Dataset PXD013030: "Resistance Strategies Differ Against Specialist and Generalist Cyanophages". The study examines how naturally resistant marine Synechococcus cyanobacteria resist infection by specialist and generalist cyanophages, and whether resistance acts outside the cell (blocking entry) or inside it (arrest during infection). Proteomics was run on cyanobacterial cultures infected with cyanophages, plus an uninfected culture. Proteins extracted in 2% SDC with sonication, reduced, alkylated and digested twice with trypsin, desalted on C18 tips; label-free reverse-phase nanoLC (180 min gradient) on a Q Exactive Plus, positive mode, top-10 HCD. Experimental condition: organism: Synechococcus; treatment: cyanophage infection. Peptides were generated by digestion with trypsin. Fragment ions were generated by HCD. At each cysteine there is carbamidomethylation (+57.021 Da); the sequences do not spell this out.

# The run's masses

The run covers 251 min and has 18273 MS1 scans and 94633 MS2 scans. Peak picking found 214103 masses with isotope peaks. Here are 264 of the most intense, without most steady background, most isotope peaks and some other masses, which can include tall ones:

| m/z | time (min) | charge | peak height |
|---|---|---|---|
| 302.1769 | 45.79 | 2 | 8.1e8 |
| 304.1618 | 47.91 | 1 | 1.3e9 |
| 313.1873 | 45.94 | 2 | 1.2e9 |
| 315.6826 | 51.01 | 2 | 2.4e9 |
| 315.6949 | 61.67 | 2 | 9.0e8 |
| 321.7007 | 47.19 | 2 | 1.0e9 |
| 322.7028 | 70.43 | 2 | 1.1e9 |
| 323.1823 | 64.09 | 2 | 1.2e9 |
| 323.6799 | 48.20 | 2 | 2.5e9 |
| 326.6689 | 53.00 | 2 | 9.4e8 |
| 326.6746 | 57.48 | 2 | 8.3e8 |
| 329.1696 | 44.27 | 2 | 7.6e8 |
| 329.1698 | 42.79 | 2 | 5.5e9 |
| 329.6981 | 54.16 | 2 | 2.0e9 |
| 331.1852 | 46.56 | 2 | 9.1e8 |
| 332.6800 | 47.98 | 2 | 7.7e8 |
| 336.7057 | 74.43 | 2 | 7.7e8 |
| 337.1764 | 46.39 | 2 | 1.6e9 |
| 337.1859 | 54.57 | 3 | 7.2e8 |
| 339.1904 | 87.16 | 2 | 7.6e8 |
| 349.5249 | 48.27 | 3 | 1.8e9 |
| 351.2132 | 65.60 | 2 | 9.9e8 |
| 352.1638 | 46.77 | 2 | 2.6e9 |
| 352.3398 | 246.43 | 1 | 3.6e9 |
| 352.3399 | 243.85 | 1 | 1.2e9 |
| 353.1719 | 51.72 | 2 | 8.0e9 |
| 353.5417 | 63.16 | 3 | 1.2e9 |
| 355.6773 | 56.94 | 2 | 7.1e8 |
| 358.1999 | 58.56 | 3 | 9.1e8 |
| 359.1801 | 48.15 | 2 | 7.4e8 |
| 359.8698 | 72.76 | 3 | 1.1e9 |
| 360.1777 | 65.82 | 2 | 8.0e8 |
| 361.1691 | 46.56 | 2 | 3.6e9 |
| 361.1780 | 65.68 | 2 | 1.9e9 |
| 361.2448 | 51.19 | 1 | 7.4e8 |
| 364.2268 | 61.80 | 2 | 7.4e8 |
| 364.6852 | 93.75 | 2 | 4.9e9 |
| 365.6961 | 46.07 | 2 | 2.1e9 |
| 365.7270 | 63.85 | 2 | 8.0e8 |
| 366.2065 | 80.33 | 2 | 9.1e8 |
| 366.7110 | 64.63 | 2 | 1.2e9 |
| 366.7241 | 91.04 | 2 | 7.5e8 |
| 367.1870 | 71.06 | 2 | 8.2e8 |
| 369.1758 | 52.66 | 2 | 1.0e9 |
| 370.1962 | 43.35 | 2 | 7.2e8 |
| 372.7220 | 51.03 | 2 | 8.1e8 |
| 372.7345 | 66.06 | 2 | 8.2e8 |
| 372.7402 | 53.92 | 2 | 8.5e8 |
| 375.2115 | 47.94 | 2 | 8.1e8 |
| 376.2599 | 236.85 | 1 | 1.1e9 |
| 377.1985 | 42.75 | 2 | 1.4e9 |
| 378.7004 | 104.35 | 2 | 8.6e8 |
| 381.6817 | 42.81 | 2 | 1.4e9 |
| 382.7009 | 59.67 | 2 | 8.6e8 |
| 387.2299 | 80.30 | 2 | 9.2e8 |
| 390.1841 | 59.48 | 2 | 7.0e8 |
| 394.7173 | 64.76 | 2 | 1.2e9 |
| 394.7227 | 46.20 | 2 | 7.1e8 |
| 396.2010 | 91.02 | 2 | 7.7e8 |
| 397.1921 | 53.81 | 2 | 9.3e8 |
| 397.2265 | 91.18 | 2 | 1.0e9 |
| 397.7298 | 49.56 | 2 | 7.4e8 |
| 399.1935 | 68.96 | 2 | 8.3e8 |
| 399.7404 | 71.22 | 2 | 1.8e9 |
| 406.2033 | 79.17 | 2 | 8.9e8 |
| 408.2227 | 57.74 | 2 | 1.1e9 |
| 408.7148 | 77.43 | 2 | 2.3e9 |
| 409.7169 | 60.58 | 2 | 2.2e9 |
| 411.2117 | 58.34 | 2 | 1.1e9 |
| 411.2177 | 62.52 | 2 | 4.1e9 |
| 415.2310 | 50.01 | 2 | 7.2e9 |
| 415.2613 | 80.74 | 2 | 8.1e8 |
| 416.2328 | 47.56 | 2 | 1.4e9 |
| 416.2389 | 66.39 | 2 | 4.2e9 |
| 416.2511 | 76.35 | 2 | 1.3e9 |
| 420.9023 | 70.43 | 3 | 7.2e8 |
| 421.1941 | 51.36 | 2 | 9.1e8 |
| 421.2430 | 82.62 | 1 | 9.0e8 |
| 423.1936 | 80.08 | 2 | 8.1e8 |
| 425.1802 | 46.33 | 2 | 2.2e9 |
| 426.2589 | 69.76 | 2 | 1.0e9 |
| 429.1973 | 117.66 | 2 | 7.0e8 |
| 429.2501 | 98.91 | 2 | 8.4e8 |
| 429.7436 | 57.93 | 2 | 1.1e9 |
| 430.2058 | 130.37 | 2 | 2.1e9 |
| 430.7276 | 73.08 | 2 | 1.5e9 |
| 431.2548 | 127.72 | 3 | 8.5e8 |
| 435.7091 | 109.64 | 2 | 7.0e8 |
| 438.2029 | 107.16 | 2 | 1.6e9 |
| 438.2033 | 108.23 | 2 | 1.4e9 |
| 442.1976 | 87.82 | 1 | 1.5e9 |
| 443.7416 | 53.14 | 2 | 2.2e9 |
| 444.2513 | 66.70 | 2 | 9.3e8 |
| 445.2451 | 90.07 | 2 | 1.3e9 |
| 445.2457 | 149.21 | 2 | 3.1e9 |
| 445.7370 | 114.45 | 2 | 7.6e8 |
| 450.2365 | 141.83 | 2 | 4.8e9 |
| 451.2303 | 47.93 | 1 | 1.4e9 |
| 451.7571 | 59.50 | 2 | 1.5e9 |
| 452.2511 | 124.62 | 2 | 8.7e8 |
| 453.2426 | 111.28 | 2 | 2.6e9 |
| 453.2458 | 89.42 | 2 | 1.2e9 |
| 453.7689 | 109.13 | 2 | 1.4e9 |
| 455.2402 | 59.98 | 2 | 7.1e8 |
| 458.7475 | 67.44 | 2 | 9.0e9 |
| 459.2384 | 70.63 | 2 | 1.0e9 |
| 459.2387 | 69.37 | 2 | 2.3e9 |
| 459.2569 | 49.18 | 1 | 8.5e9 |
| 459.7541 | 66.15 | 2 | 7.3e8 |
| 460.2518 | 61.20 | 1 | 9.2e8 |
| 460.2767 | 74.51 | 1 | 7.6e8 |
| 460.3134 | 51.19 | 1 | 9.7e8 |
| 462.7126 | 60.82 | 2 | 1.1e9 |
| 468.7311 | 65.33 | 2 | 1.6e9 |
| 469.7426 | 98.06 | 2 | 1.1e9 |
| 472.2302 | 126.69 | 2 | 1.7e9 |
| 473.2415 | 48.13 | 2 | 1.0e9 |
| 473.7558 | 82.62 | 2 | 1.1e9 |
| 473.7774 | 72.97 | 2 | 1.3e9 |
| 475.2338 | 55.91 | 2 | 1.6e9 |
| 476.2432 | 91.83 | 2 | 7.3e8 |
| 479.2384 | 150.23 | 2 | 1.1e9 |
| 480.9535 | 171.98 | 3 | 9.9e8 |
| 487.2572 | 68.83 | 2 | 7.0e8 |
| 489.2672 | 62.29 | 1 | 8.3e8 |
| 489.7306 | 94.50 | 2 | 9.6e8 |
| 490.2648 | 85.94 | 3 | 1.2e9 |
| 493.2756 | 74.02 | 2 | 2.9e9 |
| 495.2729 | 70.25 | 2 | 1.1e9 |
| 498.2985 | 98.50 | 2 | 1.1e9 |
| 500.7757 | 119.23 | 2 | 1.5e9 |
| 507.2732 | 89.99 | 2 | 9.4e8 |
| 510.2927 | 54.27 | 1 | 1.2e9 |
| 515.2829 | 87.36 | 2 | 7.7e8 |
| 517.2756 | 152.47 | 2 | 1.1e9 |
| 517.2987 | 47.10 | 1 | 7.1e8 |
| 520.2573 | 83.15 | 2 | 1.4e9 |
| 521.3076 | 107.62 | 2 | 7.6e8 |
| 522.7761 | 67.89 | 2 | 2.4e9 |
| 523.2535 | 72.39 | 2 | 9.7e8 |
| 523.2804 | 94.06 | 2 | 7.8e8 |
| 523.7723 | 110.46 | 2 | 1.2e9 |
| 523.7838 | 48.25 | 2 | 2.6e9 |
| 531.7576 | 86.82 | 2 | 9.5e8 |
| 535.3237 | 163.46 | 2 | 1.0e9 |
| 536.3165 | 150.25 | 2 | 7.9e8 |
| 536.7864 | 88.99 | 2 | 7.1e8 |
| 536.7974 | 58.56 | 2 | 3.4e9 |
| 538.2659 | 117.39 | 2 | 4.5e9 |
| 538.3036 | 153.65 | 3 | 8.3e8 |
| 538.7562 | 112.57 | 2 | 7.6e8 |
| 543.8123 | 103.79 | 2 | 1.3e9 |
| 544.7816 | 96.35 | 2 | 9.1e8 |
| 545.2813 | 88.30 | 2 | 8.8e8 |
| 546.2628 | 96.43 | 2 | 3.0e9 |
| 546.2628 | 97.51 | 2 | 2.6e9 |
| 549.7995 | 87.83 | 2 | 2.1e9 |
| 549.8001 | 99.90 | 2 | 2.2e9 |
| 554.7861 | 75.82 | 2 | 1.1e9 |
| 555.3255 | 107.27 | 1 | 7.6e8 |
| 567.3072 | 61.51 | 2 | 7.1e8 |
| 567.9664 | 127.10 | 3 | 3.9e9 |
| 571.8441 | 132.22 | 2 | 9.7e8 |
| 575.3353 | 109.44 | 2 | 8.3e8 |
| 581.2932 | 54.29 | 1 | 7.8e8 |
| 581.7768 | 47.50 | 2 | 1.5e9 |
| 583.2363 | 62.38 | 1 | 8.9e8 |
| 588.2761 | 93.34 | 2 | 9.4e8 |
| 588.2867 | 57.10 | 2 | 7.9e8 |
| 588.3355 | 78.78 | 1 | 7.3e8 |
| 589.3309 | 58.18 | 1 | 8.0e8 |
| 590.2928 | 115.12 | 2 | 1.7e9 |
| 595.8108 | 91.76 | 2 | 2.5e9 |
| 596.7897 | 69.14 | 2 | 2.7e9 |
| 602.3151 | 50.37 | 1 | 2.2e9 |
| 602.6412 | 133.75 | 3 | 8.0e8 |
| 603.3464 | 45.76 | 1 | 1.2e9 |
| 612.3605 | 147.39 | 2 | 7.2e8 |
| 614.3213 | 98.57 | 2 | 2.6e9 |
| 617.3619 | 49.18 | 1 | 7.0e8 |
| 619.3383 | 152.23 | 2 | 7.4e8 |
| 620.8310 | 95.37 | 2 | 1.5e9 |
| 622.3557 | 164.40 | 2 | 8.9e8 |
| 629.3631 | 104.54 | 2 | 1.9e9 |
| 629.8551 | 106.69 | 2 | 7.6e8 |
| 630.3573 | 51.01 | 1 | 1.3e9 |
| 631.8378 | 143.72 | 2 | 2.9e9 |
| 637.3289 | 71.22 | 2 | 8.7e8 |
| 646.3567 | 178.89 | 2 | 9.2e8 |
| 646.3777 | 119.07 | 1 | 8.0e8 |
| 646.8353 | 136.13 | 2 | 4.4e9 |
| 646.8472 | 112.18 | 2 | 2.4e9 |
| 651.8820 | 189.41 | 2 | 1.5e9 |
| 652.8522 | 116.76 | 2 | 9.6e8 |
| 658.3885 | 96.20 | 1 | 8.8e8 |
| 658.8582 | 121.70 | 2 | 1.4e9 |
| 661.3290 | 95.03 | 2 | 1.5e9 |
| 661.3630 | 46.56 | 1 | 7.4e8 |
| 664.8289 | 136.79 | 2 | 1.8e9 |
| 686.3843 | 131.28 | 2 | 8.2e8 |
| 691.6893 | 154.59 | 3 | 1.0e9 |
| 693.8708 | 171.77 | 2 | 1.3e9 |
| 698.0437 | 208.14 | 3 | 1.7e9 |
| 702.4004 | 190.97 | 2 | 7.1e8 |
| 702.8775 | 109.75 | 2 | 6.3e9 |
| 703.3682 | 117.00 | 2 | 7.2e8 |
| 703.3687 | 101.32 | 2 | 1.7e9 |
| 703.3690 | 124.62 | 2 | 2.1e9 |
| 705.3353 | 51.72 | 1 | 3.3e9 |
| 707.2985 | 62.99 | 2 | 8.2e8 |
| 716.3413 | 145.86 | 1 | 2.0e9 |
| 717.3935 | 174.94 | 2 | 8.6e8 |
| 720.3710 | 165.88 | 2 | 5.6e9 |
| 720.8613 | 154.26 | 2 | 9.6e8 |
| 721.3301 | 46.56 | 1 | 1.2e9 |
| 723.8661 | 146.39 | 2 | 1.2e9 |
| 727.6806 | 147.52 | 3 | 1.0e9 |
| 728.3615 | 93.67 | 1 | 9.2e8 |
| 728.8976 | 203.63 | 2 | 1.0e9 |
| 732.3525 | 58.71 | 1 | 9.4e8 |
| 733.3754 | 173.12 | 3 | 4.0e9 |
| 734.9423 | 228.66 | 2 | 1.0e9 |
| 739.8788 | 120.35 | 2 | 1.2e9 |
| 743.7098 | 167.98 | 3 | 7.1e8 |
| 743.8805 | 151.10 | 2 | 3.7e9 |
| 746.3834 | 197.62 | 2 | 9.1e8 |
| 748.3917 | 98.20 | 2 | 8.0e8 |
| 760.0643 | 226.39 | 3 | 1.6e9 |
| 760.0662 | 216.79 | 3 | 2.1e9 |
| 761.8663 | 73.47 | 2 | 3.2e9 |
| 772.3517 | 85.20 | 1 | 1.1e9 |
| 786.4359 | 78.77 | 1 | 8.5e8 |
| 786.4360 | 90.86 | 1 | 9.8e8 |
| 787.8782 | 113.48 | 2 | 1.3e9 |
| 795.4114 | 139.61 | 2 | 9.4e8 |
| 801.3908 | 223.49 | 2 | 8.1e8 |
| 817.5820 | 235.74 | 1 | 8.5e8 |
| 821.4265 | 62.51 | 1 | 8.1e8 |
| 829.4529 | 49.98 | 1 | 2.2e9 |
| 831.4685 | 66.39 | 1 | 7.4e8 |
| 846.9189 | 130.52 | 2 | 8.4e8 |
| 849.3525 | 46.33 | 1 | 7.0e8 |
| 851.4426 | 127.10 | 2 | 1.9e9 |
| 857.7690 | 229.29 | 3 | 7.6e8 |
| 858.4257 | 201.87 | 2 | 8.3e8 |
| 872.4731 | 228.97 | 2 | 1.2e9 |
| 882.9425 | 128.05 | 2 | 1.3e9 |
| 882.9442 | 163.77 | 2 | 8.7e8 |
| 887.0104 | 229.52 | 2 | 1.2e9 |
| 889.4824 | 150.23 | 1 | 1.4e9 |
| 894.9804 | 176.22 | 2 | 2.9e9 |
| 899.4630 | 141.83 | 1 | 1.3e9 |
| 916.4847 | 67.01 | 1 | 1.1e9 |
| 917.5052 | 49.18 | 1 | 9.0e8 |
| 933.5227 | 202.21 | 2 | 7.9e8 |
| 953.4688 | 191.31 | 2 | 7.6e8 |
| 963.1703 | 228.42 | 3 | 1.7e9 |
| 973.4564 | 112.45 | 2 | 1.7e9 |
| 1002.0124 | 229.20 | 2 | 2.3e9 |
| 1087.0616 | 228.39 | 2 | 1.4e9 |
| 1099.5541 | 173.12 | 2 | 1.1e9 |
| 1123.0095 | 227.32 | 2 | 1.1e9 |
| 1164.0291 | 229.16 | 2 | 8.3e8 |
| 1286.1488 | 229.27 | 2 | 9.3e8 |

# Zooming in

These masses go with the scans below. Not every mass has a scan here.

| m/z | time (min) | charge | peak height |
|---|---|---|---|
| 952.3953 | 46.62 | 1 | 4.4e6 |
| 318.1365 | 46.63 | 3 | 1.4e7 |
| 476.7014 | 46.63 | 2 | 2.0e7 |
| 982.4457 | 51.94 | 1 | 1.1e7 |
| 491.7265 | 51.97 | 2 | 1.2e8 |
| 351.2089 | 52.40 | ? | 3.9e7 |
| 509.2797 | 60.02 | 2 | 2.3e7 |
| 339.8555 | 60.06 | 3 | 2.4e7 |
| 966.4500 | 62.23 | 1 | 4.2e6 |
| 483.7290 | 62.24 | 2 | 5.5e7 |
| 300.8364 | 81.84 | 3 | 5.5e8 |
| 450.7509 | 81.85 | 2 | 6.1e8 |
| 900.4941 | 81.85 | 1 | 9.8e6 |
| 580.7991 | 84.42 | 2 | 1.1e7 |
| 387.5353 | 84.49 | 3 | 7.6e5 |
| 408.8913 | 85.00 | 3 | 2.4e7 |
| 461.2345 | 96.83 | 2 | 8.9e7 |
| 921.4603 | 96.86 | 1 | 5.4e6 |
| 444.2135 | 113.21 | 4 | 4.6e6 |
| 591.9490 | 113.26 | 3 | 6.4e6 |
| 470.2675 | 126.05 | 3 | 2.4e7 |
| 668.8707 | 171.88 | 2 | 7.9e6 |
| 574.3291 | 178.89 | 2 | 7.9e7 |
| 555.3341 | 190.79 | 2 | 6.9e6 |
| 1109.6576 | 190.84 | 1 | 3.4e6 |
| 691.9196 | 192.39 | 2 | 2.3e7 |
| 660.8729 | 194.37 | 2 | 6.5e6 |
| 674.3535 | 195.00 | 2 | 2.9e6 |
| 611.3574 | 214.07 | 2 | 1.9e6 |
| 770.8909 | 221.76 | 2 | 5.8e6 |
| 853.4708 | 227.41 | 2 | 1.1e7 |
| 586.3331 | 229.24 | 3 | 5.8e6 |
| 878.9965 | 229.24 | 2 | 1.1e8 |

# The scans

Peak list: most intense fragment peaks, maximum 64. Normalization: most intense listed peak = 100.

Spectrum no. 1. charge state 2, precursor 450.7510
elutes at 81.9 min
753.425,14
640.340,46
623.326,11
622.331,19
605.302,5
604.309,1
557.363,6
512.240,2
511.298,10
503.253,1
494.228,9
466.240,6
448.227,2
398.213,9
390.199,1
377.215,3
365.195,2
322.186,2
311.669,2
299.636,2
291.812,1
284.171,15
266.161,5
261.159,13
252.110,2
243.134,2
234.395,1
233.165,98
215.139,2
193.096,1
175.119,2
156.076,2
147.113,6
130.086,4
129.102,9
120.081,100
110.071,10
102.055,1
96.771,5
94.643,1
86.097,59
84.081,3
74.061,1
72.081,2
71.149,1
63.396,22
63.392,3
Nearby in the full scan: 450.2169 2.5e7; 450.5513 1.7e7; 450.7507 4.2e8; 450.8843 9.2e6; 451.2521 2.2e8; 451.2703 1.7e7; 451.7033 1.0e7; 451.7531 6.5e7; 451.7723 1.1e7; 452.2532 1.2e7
Candidate: FIELNHK
Est. probability: 99%
Alternative assignments: none in contention
Peak annotations:
147.11 y1
284.17 y2
398.21 y3
511.30 y4
640.34 y5
753.43 y6
377.22 y6^2
261.16 b2
390.20 b3
129.10 y1-H2O
130.09 y1-NH3
266.16 y2-H2O
622.33 y5-H2O
311.67 y5-H2O^2
233.17 a2
215.14 internal-IE-CO
243.13 internal-IE
252.11 internal-NH
365.20 internal-LNH
84.08 imm. K-NH3
86.10 imm. L/I
102.06 imm. E
110.07 imm. H
120.08 imm. F

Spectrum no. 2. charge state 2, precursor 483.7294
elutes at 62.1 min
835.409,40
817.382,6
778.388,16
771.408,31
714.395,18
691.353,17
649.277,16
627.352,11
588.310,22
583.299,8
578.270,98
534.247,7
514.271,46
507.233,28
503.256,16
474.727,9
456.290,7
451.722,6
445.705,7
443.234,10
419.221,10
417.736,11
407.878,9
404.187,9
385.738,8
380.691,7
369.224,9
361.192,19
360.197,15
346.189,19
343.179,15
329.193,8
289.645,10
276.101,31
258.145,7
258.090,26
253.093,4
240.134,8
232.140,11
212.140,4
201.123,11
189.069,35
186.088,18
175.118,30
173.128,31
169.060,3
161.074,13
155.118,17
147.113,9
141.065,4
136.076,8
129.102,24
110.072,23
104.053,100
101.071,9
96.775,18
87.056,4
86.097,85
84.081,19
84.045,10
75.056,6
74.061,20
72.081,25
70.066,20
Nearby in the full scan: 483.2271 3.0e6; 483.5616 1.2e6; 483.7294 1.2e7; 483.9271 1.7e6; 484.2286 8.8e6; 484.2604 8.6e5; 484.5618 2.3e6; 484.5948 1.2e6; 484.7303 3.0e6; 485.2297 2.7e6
Candidate: MGSIAM(+15.99)QGR
Est. probability: 99%
Alternative assignments: none in contention
Peak annotations:
175.12 y1
232.14 y2
360.20 y3
507.23 y4
578.27 y5
691.35 y6
778.39 y7
835.41 y8
189.07 b2
276.10 b3
443.23 y4-CH4SO
514.27 y5-CH4SO
627.35 y6-CH4SO
380.69 y7-H2O^2
771.41 y8-CH4SO
258.09 b3-H2O
161.07 a2
474.73 prec-H2O^2
173.13 internal-SI-CO
186.09 internal-QG
201.12 internal-SI
240.13 internal-GSI-H2O
258.15 internal-GSI
84.05 imm. Q-NH3
86.10 imm. L/I
101.07 imm. Q
104.05 imm. M

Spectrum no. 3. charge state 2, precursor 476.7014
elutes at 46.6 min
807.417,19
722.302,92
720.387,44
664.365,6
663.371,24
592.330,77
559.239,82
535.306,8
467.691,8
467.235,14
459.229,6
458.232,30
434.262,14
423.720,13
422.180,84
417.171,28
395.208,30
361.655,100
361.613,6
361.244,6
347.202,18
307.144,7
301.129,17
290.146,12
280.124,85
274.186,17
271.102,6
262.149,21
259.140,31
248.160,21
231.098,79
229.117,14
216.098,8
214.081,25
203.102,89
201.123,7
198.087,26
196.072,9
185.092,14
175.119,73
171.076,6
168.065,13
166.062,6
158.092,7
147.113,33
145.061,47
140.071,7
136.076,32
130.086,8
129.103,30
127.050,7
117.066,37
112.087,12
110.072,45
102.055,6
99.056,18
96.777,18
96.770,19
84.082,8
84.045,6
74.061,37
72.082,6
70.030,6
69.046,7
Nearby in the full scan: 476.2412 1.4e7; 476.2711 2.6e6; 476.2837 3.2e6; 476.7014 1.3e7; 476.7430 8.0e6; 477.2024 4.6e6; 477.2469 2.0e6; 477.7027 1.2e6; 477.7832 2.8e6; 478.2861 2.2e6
Candidate: TEYHCSR
Est. probability: 98%
Alternative assignments: none in contention
Peak annotations:
175.12 y1
262.15 y2
422.18 y3
559.24 y4
280.12 y4^2
722.30 y5
361.66 y5^2
231.10 b2
158.09 y1-NH3
417.17 y6-H2O^2
74.06 a1
203.10 a2
467.69 prec-H2O^2
301.13 internal-YH
84.05 imm. E-H2O
102.06 imm. E
110.07 imm. H
112.09 imm. R-NH3
136.08 imm. Y

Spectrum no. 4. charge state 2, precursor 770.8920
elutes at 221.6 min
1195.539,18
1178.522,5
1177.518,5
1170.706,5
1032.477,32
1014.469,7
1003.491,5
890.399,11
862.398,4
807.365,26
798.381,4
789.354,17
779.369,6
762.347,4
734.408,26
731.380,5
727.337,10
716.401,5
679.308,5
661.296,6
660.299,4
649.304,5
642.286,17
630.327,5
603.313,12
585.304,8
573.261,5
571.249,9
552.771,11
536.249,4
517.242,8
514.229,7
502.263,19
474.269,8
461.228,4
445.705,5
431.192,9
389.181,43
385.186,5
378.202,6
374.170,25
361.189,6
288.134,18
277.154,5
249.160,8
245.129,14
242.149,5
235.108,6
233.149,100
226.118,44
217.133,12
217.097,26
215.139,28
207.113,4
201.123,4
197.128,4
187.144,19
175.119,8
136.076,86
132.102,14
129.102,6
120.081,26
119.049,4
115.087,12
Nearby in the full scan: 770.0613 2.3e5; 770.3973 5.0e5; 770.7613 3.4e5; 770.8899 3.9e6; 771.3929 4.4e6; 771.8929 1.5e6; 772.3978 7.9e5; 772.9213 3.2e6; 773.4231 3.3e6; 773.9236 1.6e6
Candidate: FSAPFEGAPQYITL
Est. probability: 99%
Alternative assignments: none in contention
Peak annotations:
132.10 y1
233.15 y2
734.41 y6
235.11 b2
679.31 b6
807.37 b8
1032.48 b10
1195.54 b11
215.14 y2-H2O
716.40 y6-H2O
217.10 b2-H2O
288.13 b3-H2O
385.19 b4-H2O
661.30 b6-H2O
789.35 b8-H2O
1014.47 b10-H2O
1178.52 b11-NH3
207.11 a2
779.37 a8
217.13 internal-PF-CO
226.12 internal-PQ
245.13 internal-PF
249.16 internal-YI-CO
277.15 internal-YI
374.17 internal-PFE
378.20 internal-YIT
389.18 internal-PQY
431.19 internal-PFEG
502.26 internal-PQYI
603.31 internal-PQYIT
120.08 imm. F
136.08 imm. Y

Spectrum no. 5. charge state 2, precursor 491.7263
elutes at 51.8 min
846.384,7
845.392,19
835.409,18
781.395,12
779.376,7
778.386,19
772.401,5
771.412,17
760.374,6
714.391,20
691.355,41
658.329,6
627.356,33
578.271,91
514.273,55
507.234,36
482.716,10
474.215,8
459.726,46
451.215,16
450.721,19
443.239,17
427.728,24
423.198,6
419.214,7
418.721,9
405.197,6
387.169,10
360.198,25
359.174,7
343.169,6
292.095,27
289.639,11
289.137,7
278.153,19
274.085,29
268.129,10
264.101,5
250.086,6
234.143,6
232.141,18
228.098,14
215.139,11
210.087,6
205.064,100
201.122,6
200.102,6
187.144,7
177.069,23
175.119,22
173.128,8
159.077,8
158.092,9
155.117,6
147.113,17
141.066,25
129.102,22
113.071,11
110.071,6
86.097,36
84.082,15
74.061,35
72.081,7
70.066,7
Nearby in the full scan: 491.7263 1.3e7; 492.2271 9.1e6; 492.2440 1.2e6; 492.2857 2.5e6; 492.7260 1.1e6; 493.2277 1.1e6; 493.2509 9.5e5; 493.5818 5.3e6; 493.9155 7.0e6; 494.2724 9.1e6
Compared with scan 2, the neutral mass is about 15.99 Da heavier. Recurring here: that scan's y1, y2, y3, y4, y5, y6, y7 and y8. Shifted by that mass: scan 2's b2 to 205.06, b3 to 292.10.
Candidate: M(+15.99)GSIAM(+15.99)QGR
Est. probability: 99%
Alternative assignments: none in contention
Peak annotations:
175.12 y1
232.14 y2
360.20 y3
507.23 y4
578.27 y5
289.64 y5^2
691.36 y6
778.39 y7
835.41 y8
205.06 b2
292.10 b3
158.09 y1-NH3
343.17 y3-NH3
443.24 y4-CH4SO
514.27 y5-CH4SO
627.36 y6-CH4SO
714.39 y7-CH4SO
760.37 y7-H2O
771.41 y8-CH4SO
141.07 b2-CH4SO
228.10 b3-CH4SO
274.09 b3-H2O
387.17 b4-H2O
177.07 a2
264.10 a3
459.73 prec-CH4SO^2
482.72 prec-H2O^2
173.13 internal-SI-CO
201.12 internal-SI
86.10 imm. L/I

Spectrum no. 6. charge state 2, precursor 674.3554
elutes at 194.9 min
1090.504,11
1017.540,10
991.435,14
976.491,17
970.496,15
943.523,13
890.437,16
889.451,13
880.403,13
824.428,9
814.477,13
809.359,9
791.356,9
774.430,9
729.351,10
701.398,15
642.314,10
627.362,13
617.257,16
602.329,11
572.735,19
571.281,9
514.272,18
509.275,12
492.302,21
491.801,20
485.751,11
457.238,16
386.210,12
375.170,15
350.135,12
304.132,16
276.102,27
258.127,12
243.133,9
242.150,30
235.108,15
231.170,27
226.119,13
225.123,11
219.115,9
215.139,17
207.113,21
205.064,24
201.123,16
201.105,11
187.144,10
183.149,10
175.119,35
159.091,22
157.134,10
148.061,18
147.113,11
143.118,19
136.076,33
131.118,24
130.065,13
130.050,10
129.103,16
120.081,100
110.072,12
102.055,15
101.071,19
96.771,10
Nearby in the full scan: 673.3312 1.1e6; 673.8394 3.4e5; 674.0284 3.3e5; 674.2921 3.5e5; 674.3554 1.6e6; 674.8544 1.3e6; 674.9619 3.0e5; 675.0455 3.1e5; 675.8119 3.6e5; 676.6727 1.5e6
Candidate: SGLQNAASIAGM(+15.99)VL
Est. probability: 85%
Alternative assignments: something unlisted, probability 15%
Peak annotations:
231.17 y2
386.21 b4
571.28 b6
642.31 b7
729.35 b8
970.50 b11
824.43 b9-H2O
101.07 imm. Q

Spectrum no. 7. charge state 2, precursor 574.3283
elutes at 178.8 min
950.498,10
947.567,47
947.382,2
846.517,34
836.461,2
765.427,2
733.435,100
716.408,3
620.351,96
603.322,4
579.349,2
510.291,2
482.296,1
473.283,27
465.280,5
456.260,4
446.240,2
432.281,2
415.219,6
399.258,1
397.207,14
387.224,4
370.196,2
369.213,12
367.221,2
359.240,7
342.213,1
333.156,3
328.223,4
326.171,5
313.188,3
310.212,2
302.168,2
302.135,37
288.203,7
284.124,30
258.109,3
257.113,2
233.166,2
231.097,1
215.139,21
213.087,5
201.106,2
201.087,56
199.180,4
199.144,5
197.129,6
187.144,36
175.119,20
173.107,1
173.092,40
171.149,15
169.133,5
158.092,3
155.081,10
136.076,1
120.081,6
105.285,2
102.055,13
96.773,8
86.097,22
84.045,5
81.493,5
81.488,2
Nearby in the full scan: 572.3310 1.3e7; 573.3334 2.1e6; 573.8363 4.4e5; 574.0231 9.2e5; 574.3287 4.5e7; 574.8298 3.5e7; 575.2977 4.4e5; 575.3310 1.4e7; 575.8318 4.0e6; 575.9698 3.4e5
Candidate: AETLLFNALR
Est. probability: 99%
Alternative assignments: none in contention
Peak annotations:
175.12 y1
288.20 y2
359.24 y3
473.28 y4
620.35 y5
733.44 y6
367.22 y6^2
846.52 y7
947.57 y8
201.09 b2
302.14 b3
415.22 b4
158.09 y1-NH3
342.21 y3-NH3
456.26 y4-NH3
603.32 y5-NH3
302.17 y5-NH3^2
716.41 y6-NH3
465.28 y8-H2O^2
284.12 b3-H2O
397.21 b4-H2O
510.29 b5-H2O
173.09 a2
387.22 a4
187.14 internal-TL-CO
197.13 internal-TL-H2O
213.09 internal-ET-H2O
215.14 internal-TL
231.10 internal-ET
310.21 internal-TLL-H2O
328.22 internal-TLL
333.16 internal-FNA
446.24 internal-LFNA
84.05 imm. E-H2O
86.10 imm. L/I
102.06 imm. E
120.08 imm. F

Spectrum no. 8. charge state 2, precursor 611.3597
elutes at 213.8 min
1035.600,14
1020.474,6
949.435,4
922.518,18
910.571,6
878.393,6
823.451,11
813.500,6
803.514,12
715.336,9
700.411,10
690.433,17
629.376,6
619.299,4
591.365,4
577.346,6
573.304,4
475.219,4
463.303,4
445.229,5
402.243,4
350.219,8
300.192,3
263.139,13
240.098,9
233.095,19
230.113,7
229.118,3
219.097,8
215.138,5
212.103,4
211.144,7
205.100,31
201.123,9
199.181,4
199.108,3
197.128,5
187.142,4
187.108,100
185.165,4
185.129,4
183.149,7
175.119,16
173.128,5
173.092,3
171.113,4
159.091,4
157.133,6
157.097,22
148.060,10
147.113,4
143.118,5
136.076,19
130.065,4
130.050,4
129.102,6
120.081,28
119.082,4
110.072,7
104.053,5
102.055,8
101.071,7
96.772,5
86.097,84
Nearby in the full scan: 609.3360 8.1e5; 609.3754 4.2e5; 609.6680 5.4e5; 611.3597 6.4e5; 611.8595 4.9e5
Candidate: TMLNLLHVLPA
Est. probability: 95%
Alternative assignments: none in contention
Peak annotations:
187.11 y2
300.19 y3
233.10 b2
573.30 b5
823.45 b7
922.52 b8
1035.60 b9
205.10 a2
183.15 internal-LP-CO
211.14 internal-LP
350.22 internal-LHV
463.30 internal-LLHV
86.10 imm. L/I
104.05 imm. M
110.07 imm. H

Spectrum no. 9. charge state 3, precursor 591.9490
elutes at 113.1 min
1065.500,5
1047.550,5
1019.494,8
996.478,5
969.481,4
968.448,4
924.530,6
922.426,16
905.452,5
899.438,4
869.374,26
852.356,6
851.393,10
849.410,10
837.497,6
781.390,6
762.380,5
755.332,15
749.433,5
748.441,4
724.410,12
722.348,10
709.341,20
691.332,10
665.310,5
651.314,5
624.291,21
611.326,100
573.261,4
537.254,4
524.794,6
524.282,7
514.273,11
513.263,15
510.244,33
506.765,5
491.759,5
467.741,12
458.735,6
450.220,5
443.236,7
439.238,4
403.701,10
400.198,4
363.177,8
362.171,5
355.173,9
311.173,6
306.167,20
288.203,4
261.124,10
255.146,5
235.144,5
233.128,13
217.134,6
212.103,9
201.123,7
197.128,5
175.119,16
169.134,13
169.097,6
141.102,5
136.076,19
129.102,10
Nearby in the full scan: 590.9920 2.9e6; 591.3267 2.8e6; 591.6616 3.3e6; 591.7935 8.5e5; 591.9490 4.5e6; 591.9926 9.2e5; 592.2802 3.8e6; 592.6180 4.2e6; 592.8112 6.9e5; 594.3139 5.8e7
Candidate: VYHHTAPVNMNFGMR
Est. probability: 99%
Alternative assignments: none in contention
Peak annotations:
175.12 y1
363.18 y3
510.24 y4
624.29 y5
755.33 y6
869.37 y7
968.45 y8
1065.50 y9
400.20 b3
537.25 b4
709.34 b6
355.17 b6^2
403.70 b7^2
905.45 b8
1019.49 b9
852.36 y7-NH3
691.33 b6-H2O
235.14 a2
311.17 internal-PVN
136.08 imm. Y

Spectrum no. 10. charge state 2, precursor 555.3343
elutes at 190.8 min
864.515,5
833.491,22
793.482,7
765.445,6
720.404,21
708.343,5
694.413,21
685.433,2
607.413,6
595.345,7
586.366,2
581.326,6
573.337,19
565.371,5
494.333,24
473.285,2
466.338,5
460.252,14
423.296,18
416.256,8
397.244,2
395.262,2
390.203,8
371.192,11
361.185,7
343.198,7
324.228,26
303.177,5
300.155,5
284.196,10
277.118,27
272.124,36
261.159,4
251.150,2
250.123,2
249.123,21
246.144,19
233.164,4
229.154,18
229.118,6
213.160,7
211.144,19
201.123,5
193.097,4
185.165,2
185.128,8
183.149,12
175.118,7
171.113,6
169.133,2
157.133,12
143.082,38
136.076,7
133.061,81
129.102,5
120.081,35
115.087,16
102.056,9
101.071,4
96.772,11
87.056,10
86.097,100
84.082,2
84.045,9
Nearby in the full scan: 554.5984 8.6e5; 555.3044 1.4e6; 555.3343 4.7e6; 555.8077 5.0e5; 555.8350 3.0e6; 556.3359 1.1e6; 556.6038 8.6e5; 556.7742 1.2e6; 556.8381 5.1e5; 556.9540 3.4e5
Candidate: AAEVPLIVAIN
Est. probability: 95%
Alternative assignments: none in contention
Peak annotations:
133.06 y1
246.14 y2
143.08 b2
272.12 b3
371.19 b4
581.33 b6
694.41 b7
793.48 b8
864.52 b9
229.12 y2-NH3
300.16 y3-NH3
115.09 a2
343.20 a4
157.13 internal-AI-CO
171.11 internal-VA
183.15 internal-PL-CO
185.13 internal-AI
185.17 internal-IV-CO
211.14 internal-PL
213.16 internal-IV
284.20 internal-IVA
324.23 internal-PLI
423.30 internal-VPLI
494.33 internal-PLIVA
607.41 internal-PLIVAI
84.05 imm. E-H2O
86.10 imm. L/I
87.06 imm. N
102.06 imm. E

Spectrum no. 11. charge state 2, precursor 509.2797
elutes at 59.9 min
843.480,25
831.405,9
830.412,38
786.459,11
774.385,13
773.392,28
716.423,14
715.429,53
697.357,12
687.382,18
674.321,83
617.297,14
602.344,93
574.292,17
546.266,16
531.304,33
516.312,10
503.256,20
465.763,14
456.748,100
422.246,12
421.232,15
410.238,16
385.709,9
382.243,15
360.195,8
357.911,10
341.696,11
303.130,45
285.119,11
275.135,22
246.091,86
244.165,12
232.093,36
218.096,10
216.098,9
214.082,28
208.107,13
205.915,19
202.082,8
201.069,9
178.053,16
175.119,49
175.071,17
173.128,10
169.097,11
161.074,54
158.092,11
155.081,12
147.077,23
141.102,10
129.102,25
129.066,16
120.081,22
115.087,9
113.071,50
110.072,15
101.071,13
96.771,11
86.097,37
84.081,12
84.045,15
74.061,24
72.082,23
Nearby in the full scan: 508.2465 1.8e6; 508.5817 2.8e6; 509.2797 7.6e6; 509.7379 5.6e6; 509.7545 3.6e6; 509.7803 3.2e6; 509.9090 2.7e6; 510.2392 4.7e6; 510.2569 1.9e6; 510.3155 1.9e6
Candidate: SSGAIAMRPK
Est. probability: 99%
Alternative assignments: none in contention
Peak annotations:
244.17 y2
531.30 y4
602.34 y5
715.43 y6
786.46 y7
843.48 y8
422.25 y8^2
465.76 y9^2
175.07 b2
232.09 b3
303.13 b4
774.39 b8
129.10 y1-H2O
214.08 b3-H2O
285.12 b4-H2O
147.08 a2
275.14 a4
216.10 internal-SGA
84.08 imm. K-NH3
86.10 imm. L/I

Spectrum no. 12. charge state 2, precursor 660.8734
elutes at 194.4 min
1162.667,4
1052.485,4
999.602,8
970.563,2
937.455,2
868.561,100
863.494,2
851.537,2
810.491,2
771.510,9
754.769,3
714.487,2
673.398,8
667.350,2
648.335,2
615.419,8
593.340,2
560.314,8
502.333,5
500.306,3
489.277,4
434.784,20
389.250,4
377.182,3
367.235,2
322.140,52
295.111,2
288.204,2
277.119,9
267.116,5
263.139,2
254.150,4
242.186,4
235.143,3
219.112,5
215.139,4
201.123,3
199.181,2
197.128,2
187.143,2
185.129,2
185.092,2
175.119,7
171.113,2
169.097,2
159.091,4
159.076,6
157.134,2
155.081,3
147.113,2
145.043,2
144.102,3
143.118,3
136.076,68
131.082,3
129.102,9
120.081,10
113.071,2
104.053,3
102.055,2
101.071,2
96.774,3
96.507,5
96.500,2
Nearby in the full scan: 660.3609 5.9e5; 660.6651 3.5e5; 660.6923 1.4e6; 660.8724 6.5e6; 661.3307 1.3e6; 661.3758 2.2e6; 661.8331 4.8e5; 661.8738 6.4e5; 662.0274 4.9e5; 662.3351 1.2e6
Candidate: SAYMPGVLLTVR(+14.02)
Est. probability: 45%
Alternative assignments: something unlisted, probability 55%
Peak annotations:
288.20 y2
389.25 y3
502.33 y4
615.42 y5
714.49 y6
771.51 y7
868.56 y8
434.78 y8^2
999.60 y9
500.31 y9^2
1162.67 y10
159.08 b2
322.14 b3
851.54 y8-NH3
131.08 a2
155.08 internal-PG
187.14 internal-LT-CO
197.13 internal-LT-H2O
201.12 internal-TV
215.14 internal-LT
254.15 internal-PGV
267.12 internal-YM-CO
295.11 internal-YM
367.24 internal-PGVL
104.05 imm. M
136.08 imm. Y

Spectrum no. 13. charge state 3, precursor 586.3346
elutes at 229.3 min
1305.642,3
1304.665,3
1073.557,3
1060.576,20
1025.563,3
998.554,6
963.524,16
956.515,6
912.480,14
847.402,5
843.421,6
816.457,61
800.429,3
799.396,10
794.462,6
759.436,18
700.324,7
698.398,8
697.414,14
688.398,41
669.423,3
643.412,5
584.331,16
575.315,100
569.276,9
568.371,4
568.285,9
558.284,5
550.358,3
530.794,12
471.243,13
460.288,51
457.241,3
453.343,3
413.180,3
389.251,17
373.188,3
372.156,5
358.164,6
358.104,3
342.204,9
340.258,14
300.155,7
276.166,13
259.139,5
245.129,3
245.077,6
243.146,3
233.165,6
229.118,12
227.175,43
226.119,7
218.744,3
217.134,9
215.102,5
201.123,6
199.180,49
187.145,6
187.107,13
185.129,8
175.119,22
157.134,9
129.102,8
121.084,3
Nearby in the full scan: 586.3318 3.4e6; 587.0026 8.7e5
Candidate: LLLLDEPFGALDALTR
Est. probability: 99%
Alternative assignments: none in contention
Peak annotations:
175.12 y1
276.17 y2
389.25 y3
460.29 y4
575.32 y5
688.40 y6
759.44 y7
816.46 y8
963.52 y9
1060.58 y10
530.79 y10^2
227.18 b2
340.26 b3
453.34 b4
568.37 b5
697.41 b6
794.46 b7
998.55 b9
259.14 y2-NH3
558.28 y5-NH3
550.36 b5-H2O
199.18 a2
157.13 internal-AL-CO
185.13 internal-AL
201.12 internal-LD-CO
217.13 internal-PF-CO
229.12 internal-LD
245.08 internal-DE
245.13 internal-PF
300.16 internal-ALD
342.20 internal-LLD
358.16 internal-LDE
373.19 internal-PFGA
471.24 internal-LLDE

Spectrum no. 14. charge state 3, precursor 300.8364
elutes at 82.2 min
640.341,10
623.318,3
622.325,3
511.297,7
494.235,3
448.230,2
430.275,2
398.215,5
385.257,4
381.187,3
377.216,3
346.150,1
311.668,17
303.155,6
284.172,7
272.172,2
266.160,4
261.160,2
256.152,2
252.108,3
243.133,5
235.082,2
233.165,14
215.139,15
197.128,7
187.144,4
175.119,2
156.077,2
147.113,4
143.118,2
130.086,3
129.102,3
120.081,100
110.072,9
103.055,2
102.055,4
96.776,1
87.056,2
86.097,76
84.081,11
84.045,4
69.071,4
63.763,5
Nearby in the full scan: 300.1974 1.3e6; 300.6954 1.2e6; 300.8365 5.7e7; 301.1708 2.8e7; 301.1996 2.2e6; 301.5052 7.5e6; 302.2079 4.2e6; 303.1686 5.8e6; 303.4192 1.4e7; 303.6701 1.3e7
The same neutral mass as scan 1, at another charge and at about the same time. Recurring here: scan 1's b2, y1, y2, y3, y4, y5 and y6^2.
Candidate: FIELNHK
Est. probability: 99%
Alternative assignments: none in contention
Peak annotations:
147.11 y1
284.17 y2
398.22 y3
511.30 y4
256.15 y4^2
640.34 y5
377.22 y6^2
261.16 b2
129.10 y1-H2O
130.09 y1-NH3
266.16 y2-H2O
381.19 y3-NH3
622.33 y5-H2O
623.32 y5-NH3
311.67 y5-H2O^2
233.17 a2
215.14 internal-IE-CO
243.13 internal-IE
252.11 internal-NH
494.24 internal-ELNH
84.05 imm. E-H2O
84.08 imm. K-NH3
86.10 imm. L/I
87.06 imm. N
102.06 imm. E
110.07 imm. H
120.08 imm. F

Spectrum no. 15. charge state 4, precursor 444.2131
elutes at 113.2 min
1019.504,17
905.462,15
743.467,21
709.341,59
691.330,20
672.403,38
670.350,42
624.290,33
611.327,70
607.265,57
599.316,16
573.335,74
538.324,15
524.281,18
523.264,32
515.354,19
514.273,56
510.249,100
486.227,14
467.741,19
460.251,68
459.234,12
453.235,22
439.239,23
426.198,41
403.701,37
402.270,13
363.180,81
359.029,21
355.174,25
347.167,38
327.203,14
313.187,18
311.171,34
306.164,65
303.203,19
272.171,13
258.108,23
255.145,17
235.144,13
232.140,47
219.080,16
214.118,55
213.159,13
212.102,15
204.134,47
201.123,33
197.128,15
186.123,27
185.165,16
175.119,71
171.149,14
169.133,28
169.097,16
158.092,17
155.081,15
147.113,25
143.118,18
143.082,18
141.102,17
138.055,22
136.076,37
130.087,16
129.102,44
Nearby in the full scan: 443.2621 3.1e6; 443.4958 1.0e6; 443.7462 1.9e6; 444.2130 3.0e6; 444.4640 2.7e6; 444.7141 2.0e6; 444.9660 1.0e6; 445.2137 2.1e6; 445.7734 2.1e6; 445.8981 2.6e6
Same neutral mass as scan 9, in a different charge state and at about the same time. Recurring here: that scan's b6^2, b7^2, b8, b9, y1, y3, y4 and y5.
Candidate: VYHHTAPVNMNFGMR
Est. probability: 99%
Alternative assignments: none in contention
Peak annotations:
175.12 y1
363.18 y3
510.25 y4
624.29 y5
709.34 b6
355.17 b6^2
403.70 b7^2
905.46 b8
453.24 b8^2
1019.50 b9
158.09 y1-NH3
607.27 y5-NH3
691.33 b6-H2O
235.14 a2
311.17 internal-PVN
136.08 imm. Y

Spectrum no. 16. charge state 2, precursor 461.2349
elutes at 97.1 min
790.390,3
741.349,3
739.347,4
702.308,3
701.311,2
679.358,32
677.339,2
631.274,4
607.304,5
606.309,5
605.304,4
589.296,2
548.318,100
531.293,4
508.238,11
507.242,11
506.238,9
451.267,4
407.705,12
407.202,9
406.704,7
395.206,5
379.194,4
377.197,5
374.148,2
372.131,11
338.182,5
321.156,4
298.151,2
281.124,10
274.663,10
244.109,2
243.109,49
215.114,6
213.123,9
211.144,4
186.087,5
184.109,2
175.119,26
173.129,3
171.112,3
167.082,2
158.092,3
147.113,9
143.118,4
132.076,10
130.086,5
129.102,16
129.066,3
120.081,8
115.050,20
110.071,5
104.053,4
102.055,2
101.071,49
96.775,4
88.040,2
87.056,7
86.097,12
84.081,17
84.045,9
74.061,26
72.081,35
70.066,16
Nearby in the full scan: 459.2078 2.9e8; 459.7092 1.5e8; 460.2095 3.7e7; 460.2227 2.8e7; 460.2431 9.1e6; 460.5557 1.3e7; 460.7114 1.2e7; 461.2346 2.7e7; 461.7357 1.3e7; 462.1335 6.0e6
Candidate: GGQMPLYR
Est. probability: 99%
Alternative assignments: none in contention
Peak annotations:
175.12 y1
338.18 y2
451.27 y3
548.32 y4
274.66 y4^2
679.36 y5
115.05 b2
243.11 b3
374.15 b4
158.09 y1-NH3
321.16 y2-NH3
531.29 y4-NH3
790.39 y6-NH3
87.06 a2
215.11 a3
186.09 internal-GQ
211.14 internal-PL
70.07 imm. P
84.05 imm. Q-NH3
86.10 imm. L/I
101.07 imm. Q
104.05 imm. M

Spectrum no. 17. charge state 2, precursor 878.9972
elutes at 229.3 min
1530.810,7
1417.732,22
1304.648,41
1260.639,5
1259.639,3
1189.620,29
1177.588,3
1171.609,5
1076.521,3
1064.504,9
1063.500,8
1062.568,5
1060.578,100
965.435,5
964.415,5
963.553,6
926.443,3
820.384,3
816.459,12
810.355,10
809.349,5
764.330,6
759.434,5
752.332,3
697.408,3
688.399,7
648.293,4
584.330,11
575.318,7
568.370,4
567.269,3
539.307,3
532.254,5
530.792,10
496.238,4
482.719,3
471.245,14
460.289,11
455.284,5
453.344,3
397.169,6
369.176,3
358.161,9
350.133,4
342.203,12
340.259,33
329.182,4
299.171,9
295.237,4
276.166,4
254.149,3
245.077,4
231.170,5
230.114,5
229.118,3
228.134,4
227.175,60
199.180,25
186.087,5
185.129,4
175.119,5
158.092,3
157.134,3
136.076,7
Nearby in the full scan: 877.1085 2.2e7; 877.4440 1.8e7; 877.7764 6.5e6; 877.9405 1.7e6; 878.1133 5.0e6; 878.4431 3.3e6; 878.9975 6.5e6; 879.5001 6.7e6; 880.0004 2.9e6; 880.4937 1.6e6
The same neutral mass as scan 13, at another charge and at about the same time. The peaks in common include that scan's y2, y4, y5, y6, y7, y8, y10 and y10^2.
Candidate: LLLLDEPFGALDALTR
Est. probability: 99%
Alternative assignments: none in contention
Peak annotations:
175.12 y1
276.17 y2
460.29 y4
575.32 y5
688.40 y6
759.43 y7
816.46 y8
1060.58 y10
530.79 y10^2
1189.62 y11
1304.65 y12
1417.73 y13
1530.81 y14
227.18 b2
340.26 b3
453.34 b4
568.37 b5
697.41 b6
158.09 y1-NH3
1171.61 y11-H2O
199.18 a2
157.13 internal-AL-CO
185.13 internal-AL
229.12 internal-LD
245.08 internal-DE
342.20 internal-LLD
358.16 internal-LDE
455.28 internal-LLLD
471.25 internal-LLDE

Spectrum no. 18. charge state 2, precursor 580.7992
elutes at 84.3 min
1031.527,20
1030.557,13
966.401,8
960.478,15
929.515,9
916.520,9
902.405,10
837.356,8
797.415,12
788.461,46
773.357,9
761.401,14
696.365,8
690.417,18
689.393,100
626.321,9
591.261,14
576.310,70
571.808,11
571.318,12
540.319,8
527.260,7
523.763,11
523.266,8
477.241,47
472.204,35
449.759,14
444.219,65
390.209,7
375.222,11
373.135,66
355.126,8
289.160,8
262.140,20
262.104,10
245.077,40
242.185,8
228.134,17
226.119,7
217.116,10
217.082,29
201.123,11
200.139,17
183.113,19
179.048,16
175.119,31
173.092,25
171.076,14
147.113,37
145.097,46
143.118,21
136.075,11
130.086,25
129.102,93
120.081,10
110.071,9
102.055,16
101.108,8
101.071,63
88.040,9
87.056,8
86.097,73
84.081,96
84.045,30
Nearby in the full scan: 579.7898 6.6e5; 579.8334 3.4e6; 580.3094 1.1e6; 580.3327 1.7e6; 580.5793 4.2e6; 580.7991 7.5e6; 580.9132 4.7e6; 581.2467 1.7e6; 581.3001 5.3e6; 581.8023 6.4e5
Candidate: DEQVIVSTNR
Est. probability: 99%
Alternative assignments: none in contention
Peak annotations:
175.12 y1
289.16 y2
390.21 y3
477.24 y4
576.31 y5
689.39 y6
788.46 y7
916.52 y8
245.08 b2
373.14 b3
472.20 b4
449.76 y8-H2O^2
355.13 b3-H2O
88.04 a1
217.08 a2
84.05 imm. E-H2O
86.10 imm. L/I
87.06 imm. N
101.07 imm. Q
102.06 imm. E

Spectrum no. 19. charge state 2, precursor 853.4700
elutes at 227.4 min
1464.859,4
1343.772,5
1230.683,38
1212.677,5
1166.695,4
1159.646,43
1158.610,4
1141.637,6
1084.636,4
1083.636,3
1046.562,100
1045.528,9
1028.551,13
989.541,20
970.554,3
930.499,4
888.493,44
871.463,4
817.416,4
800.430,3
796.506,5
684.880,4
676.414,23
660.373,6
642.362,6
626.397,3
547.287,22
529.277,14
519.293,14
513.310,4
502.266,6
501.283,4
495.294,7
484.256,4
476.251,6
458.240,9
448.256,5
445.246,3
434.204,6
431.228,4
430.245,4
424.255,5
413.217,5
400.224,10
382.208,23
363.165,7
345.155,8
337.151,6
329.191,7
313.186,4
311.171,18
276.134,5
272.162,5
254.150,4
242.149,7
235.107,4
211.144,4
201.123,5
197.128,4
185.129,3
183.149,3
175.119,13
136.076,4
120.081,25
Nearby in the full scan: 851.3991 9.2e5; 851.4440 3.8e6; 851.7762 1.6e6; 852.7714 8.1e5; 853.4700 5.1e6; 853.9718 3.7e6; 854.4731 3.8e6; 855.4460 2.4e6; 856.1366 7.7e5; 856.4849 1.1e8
Candidate: GAFSLAIGTPD(+14.02)GLFAVR
Est. probability: 40%
Alternative assignments: GAFSLAIGTPDGLFAVR(+14.02), probability 5%; something unlisted, probability 55%
The fragments leave the site open.
Peak annotations under the best match:
175.12 y1
888.49 y8
989.54 y9
1046.56 y10
1159.65 y11
1230.68 y12
1343.77 y13
276.13 b3
363.17 b4
476.25 b5
547.29 b6
660.37 b7
871.46 y8-NH3
1028.55 y10-H2O
1141.64 y11-H2O
1212.68 y12-H2O
345.16 b4-H2O
458.24 b5-H2O
529.28 b6-H2O
642.36 b7-H2O
800.43 b9-H2O
448.26 a5
519.29 a6
185.13 internal-LA
201.12 internal-SL
235.11 internal-FS
242.15 internal-AIG
254.15 internal-SLA-H2O
272.16 internal-SLA
120.08 imm. F

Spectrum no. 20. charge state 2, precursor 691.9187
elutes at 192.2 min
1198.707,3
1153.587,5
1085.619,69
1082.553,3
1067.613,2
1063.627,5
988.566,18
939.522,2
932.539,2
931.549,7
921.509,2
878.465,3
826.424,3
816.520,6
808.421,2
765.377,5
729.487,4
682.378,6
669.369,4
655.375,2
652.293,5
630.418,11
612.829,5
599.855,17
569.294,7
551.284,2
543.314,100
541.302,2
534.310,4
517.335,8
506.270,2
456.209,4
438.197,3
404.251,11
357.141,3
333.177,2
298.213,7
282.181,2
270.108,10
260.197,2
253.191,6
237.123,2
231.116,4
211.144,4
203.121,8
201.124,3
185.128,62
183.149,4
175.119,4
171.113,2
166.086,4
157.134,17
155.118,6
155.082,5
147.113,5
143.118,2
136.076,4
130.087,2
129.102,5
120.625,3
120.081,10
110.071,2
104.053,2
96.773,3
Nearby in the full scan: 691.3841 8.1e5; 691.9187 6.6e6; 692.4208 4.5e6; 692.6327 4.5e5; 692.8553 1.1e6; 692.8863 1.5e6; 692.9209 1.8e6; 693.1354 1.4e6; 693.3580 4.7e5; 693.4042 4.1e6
Candidate: LALPGDSVLIGSLK
Est. probability: 99%
Alternative assignments: none in contention
Peak annotations:
147.11 y1
260.20 y2
404.25 y4
517.34 y5
630.42 y6
729.49 y7
816.52 y8
931.55 y9
988.57 y10
1085.62 y11
543.31 y11^2
1198.71 y12
599.86 y12^2
185.13 b2
298.21 b3
129.10 y1-H2O
130.09 y1-NH3
1067.61 y11-H2O
534.31 y11-H2O^2
157.13 a2
143.12 internal-IG-CO
155.08 internal-PG
171.11 internal-IG
183.15 internal-LP-CO
201.12 internal-SL
211.14 internal-LP
270.11 internal-PGD
282.18 internal-ALP
357.14 internal-PGDS
456.21 internal-PGDSV
569.29 internal-PGDSVL

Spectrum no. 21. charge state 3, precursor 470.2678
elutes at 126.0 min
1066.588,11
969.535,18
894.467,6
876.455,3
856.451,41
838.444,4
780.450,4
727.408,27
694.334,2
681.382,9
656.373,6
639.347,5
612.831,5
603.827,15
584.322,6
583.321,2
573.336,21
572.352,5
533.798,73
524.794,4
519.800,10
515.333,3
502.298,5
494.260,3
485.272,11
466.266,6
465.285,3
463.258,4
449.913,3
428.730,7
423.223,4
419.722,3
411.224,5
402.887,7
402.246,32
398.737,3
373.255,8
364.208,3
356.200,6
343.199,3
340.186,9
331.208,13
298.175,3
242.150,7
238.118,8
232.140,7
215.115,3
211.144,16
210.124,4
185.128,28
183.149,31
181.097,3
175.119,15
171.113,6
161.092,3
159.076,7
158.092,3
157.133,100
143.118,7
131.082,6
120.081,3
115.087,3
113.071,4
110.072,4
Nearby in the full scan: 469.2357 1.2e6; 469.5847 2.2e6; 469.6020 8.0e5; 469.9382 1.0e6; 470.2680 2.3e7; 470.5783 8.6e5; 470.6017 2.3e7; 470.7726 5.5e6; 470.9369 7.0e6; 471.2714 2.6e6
Candidate: LLHTLN(+0.98)GSGLAVGR
Est. probability: 75%
Alternative assignments: something unlisted, probability 25%
Peak annotations:
175.12 y1
232.14 y2
331.21 y3
402.25 y4
515.33 y5
572.35 y6
465.29 b4
894.47 b9
158.09 y1-NH3
215.12 y2-NH3
639.35 y13-H2O^2
876.46 b9-H2O
110.07 imm. H

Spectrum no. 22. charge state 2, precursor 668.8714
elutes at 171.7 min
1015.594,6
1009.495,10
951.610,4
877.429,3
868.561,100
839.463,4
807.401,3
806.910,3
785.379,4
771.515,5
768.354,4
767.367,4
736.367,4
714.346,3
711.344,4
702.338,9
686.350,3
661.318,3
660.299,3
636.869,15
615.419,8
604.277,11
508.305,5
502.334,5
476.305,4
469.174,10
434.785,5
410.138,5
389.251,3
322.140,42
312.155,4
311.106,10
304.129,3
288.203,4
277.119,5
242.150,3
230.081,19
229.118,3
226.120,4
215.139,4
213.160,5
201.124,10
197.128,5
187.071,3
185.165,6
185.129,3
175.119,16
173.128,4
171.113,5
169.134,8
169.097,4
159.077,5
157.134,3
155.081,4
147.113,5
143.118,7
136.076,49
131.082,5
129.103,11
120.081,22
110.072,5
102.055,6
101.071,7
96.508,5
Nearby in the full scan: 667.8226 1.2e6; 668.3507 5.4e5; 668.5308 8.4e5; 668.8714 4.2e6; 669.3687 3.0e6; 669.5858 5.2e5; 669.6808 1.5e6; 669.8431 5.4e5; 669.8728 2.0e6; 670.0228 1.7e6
Candidate: SAYM(+15.99)PGVLLTVR(+14.02)
Est. probability: 25%
Alternative assignments: something unlisted, probability 75%
Peak annotations:
288.20 y2
389.25 y3
502.33 y4
615.42 y5
771.52 y7
868.56 y8
434.79 y8^2
1015.59 y9
508.31 y9^2
159.08 b2
322.14 b3
469.17 b4
476.31 y9-CH4SO^2
304.13 b3-H2O
131.08 a2
636.87 prec-CH4SO^2
155.08 internal-PG
173.13 internal-TV-CO
185.17 internal-VL-CO
197.13 internal-LT-H2O
201.12 internal-TV
213.16 internal-VL
215.14 internal-LT
311.11 internal-YM(+15.99)
136.08 imm. Y

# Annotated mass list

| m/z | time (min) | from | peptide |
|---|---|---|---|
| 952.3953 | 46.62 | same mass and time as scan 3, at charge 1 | TEYHCSR |
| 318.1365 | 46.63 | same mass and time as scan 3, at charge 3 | TEYHCSR |
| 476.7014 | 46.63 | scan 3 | TEYHCSR |
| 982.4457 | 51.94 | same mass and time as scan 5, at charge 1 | M(+15.99)GSIAM(+15.99)QGR |
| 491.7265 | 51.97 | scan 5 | M(+15.99)GSIAM(+15.99)QGR |
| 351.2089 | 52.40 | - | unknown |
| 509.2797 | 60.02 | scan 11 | SSGAIAMRPK |
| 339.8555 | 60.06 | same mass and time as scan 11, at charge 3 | SSGAIAMRPK |
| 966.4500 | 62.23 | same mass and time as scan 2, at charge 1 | MGSIAM(+15.99)QGR |
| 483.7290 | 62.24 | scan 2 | MGSIAM(+15.99)QGR |
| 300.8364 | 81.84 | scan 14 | FIELNHK |
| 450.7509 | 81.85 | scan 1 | FIELNHK |
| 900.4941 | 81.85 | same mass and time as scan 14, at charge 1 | FIELNHK |
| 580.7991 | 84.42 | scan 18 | DEQVIVSTNR |
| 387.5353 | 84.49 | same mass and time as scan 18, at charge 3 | DEQVIVSTNR |
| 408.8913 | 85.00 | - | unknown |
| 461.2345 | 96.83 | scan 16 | GGQMPLYR |
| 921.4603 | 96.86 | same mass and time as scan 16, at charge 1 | GGQMPLYR |
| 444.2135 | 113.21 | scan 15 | VYHHTAPVNMNFGMR |
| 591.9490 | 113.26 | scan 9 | VYHHTAPVNMNFGMR |
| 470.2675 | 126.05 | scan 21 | LLHTLN(+0.98)GSGLAVGR (uncertain) |
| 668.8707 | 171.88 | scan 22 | SAYM(+15.99)PGVLLTVR(+14.02) (only a guess) |
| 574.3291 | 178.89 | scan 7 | AETLLFNALR |
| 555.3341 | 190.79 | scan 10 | AAEVPLIVAIN |
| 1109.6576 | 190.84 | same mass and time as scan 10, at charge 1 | AAEVPLIVAIN |
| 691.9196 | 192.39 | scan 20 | LALPGDSVLIGSLK |
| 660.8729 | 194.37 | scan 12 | SAYMPGVLLTVR(+14.02) (only a guess) |
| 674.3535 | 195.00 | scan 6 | SGLQNAASIAGM(+15.99)VL |
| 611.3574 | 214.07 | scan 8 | TMLNLLHVLPA |
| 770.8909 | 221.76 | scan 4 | FSAPFEGAPQYITL |
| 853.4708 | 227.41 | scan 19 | GAFSLAIGTPD(+14.02)GLFAVR (only a guess) |
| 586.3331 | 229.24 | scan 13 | LLLLDEPFGALDALTR |
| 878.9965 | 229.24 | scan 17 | LLLLDEPFGALDALTR |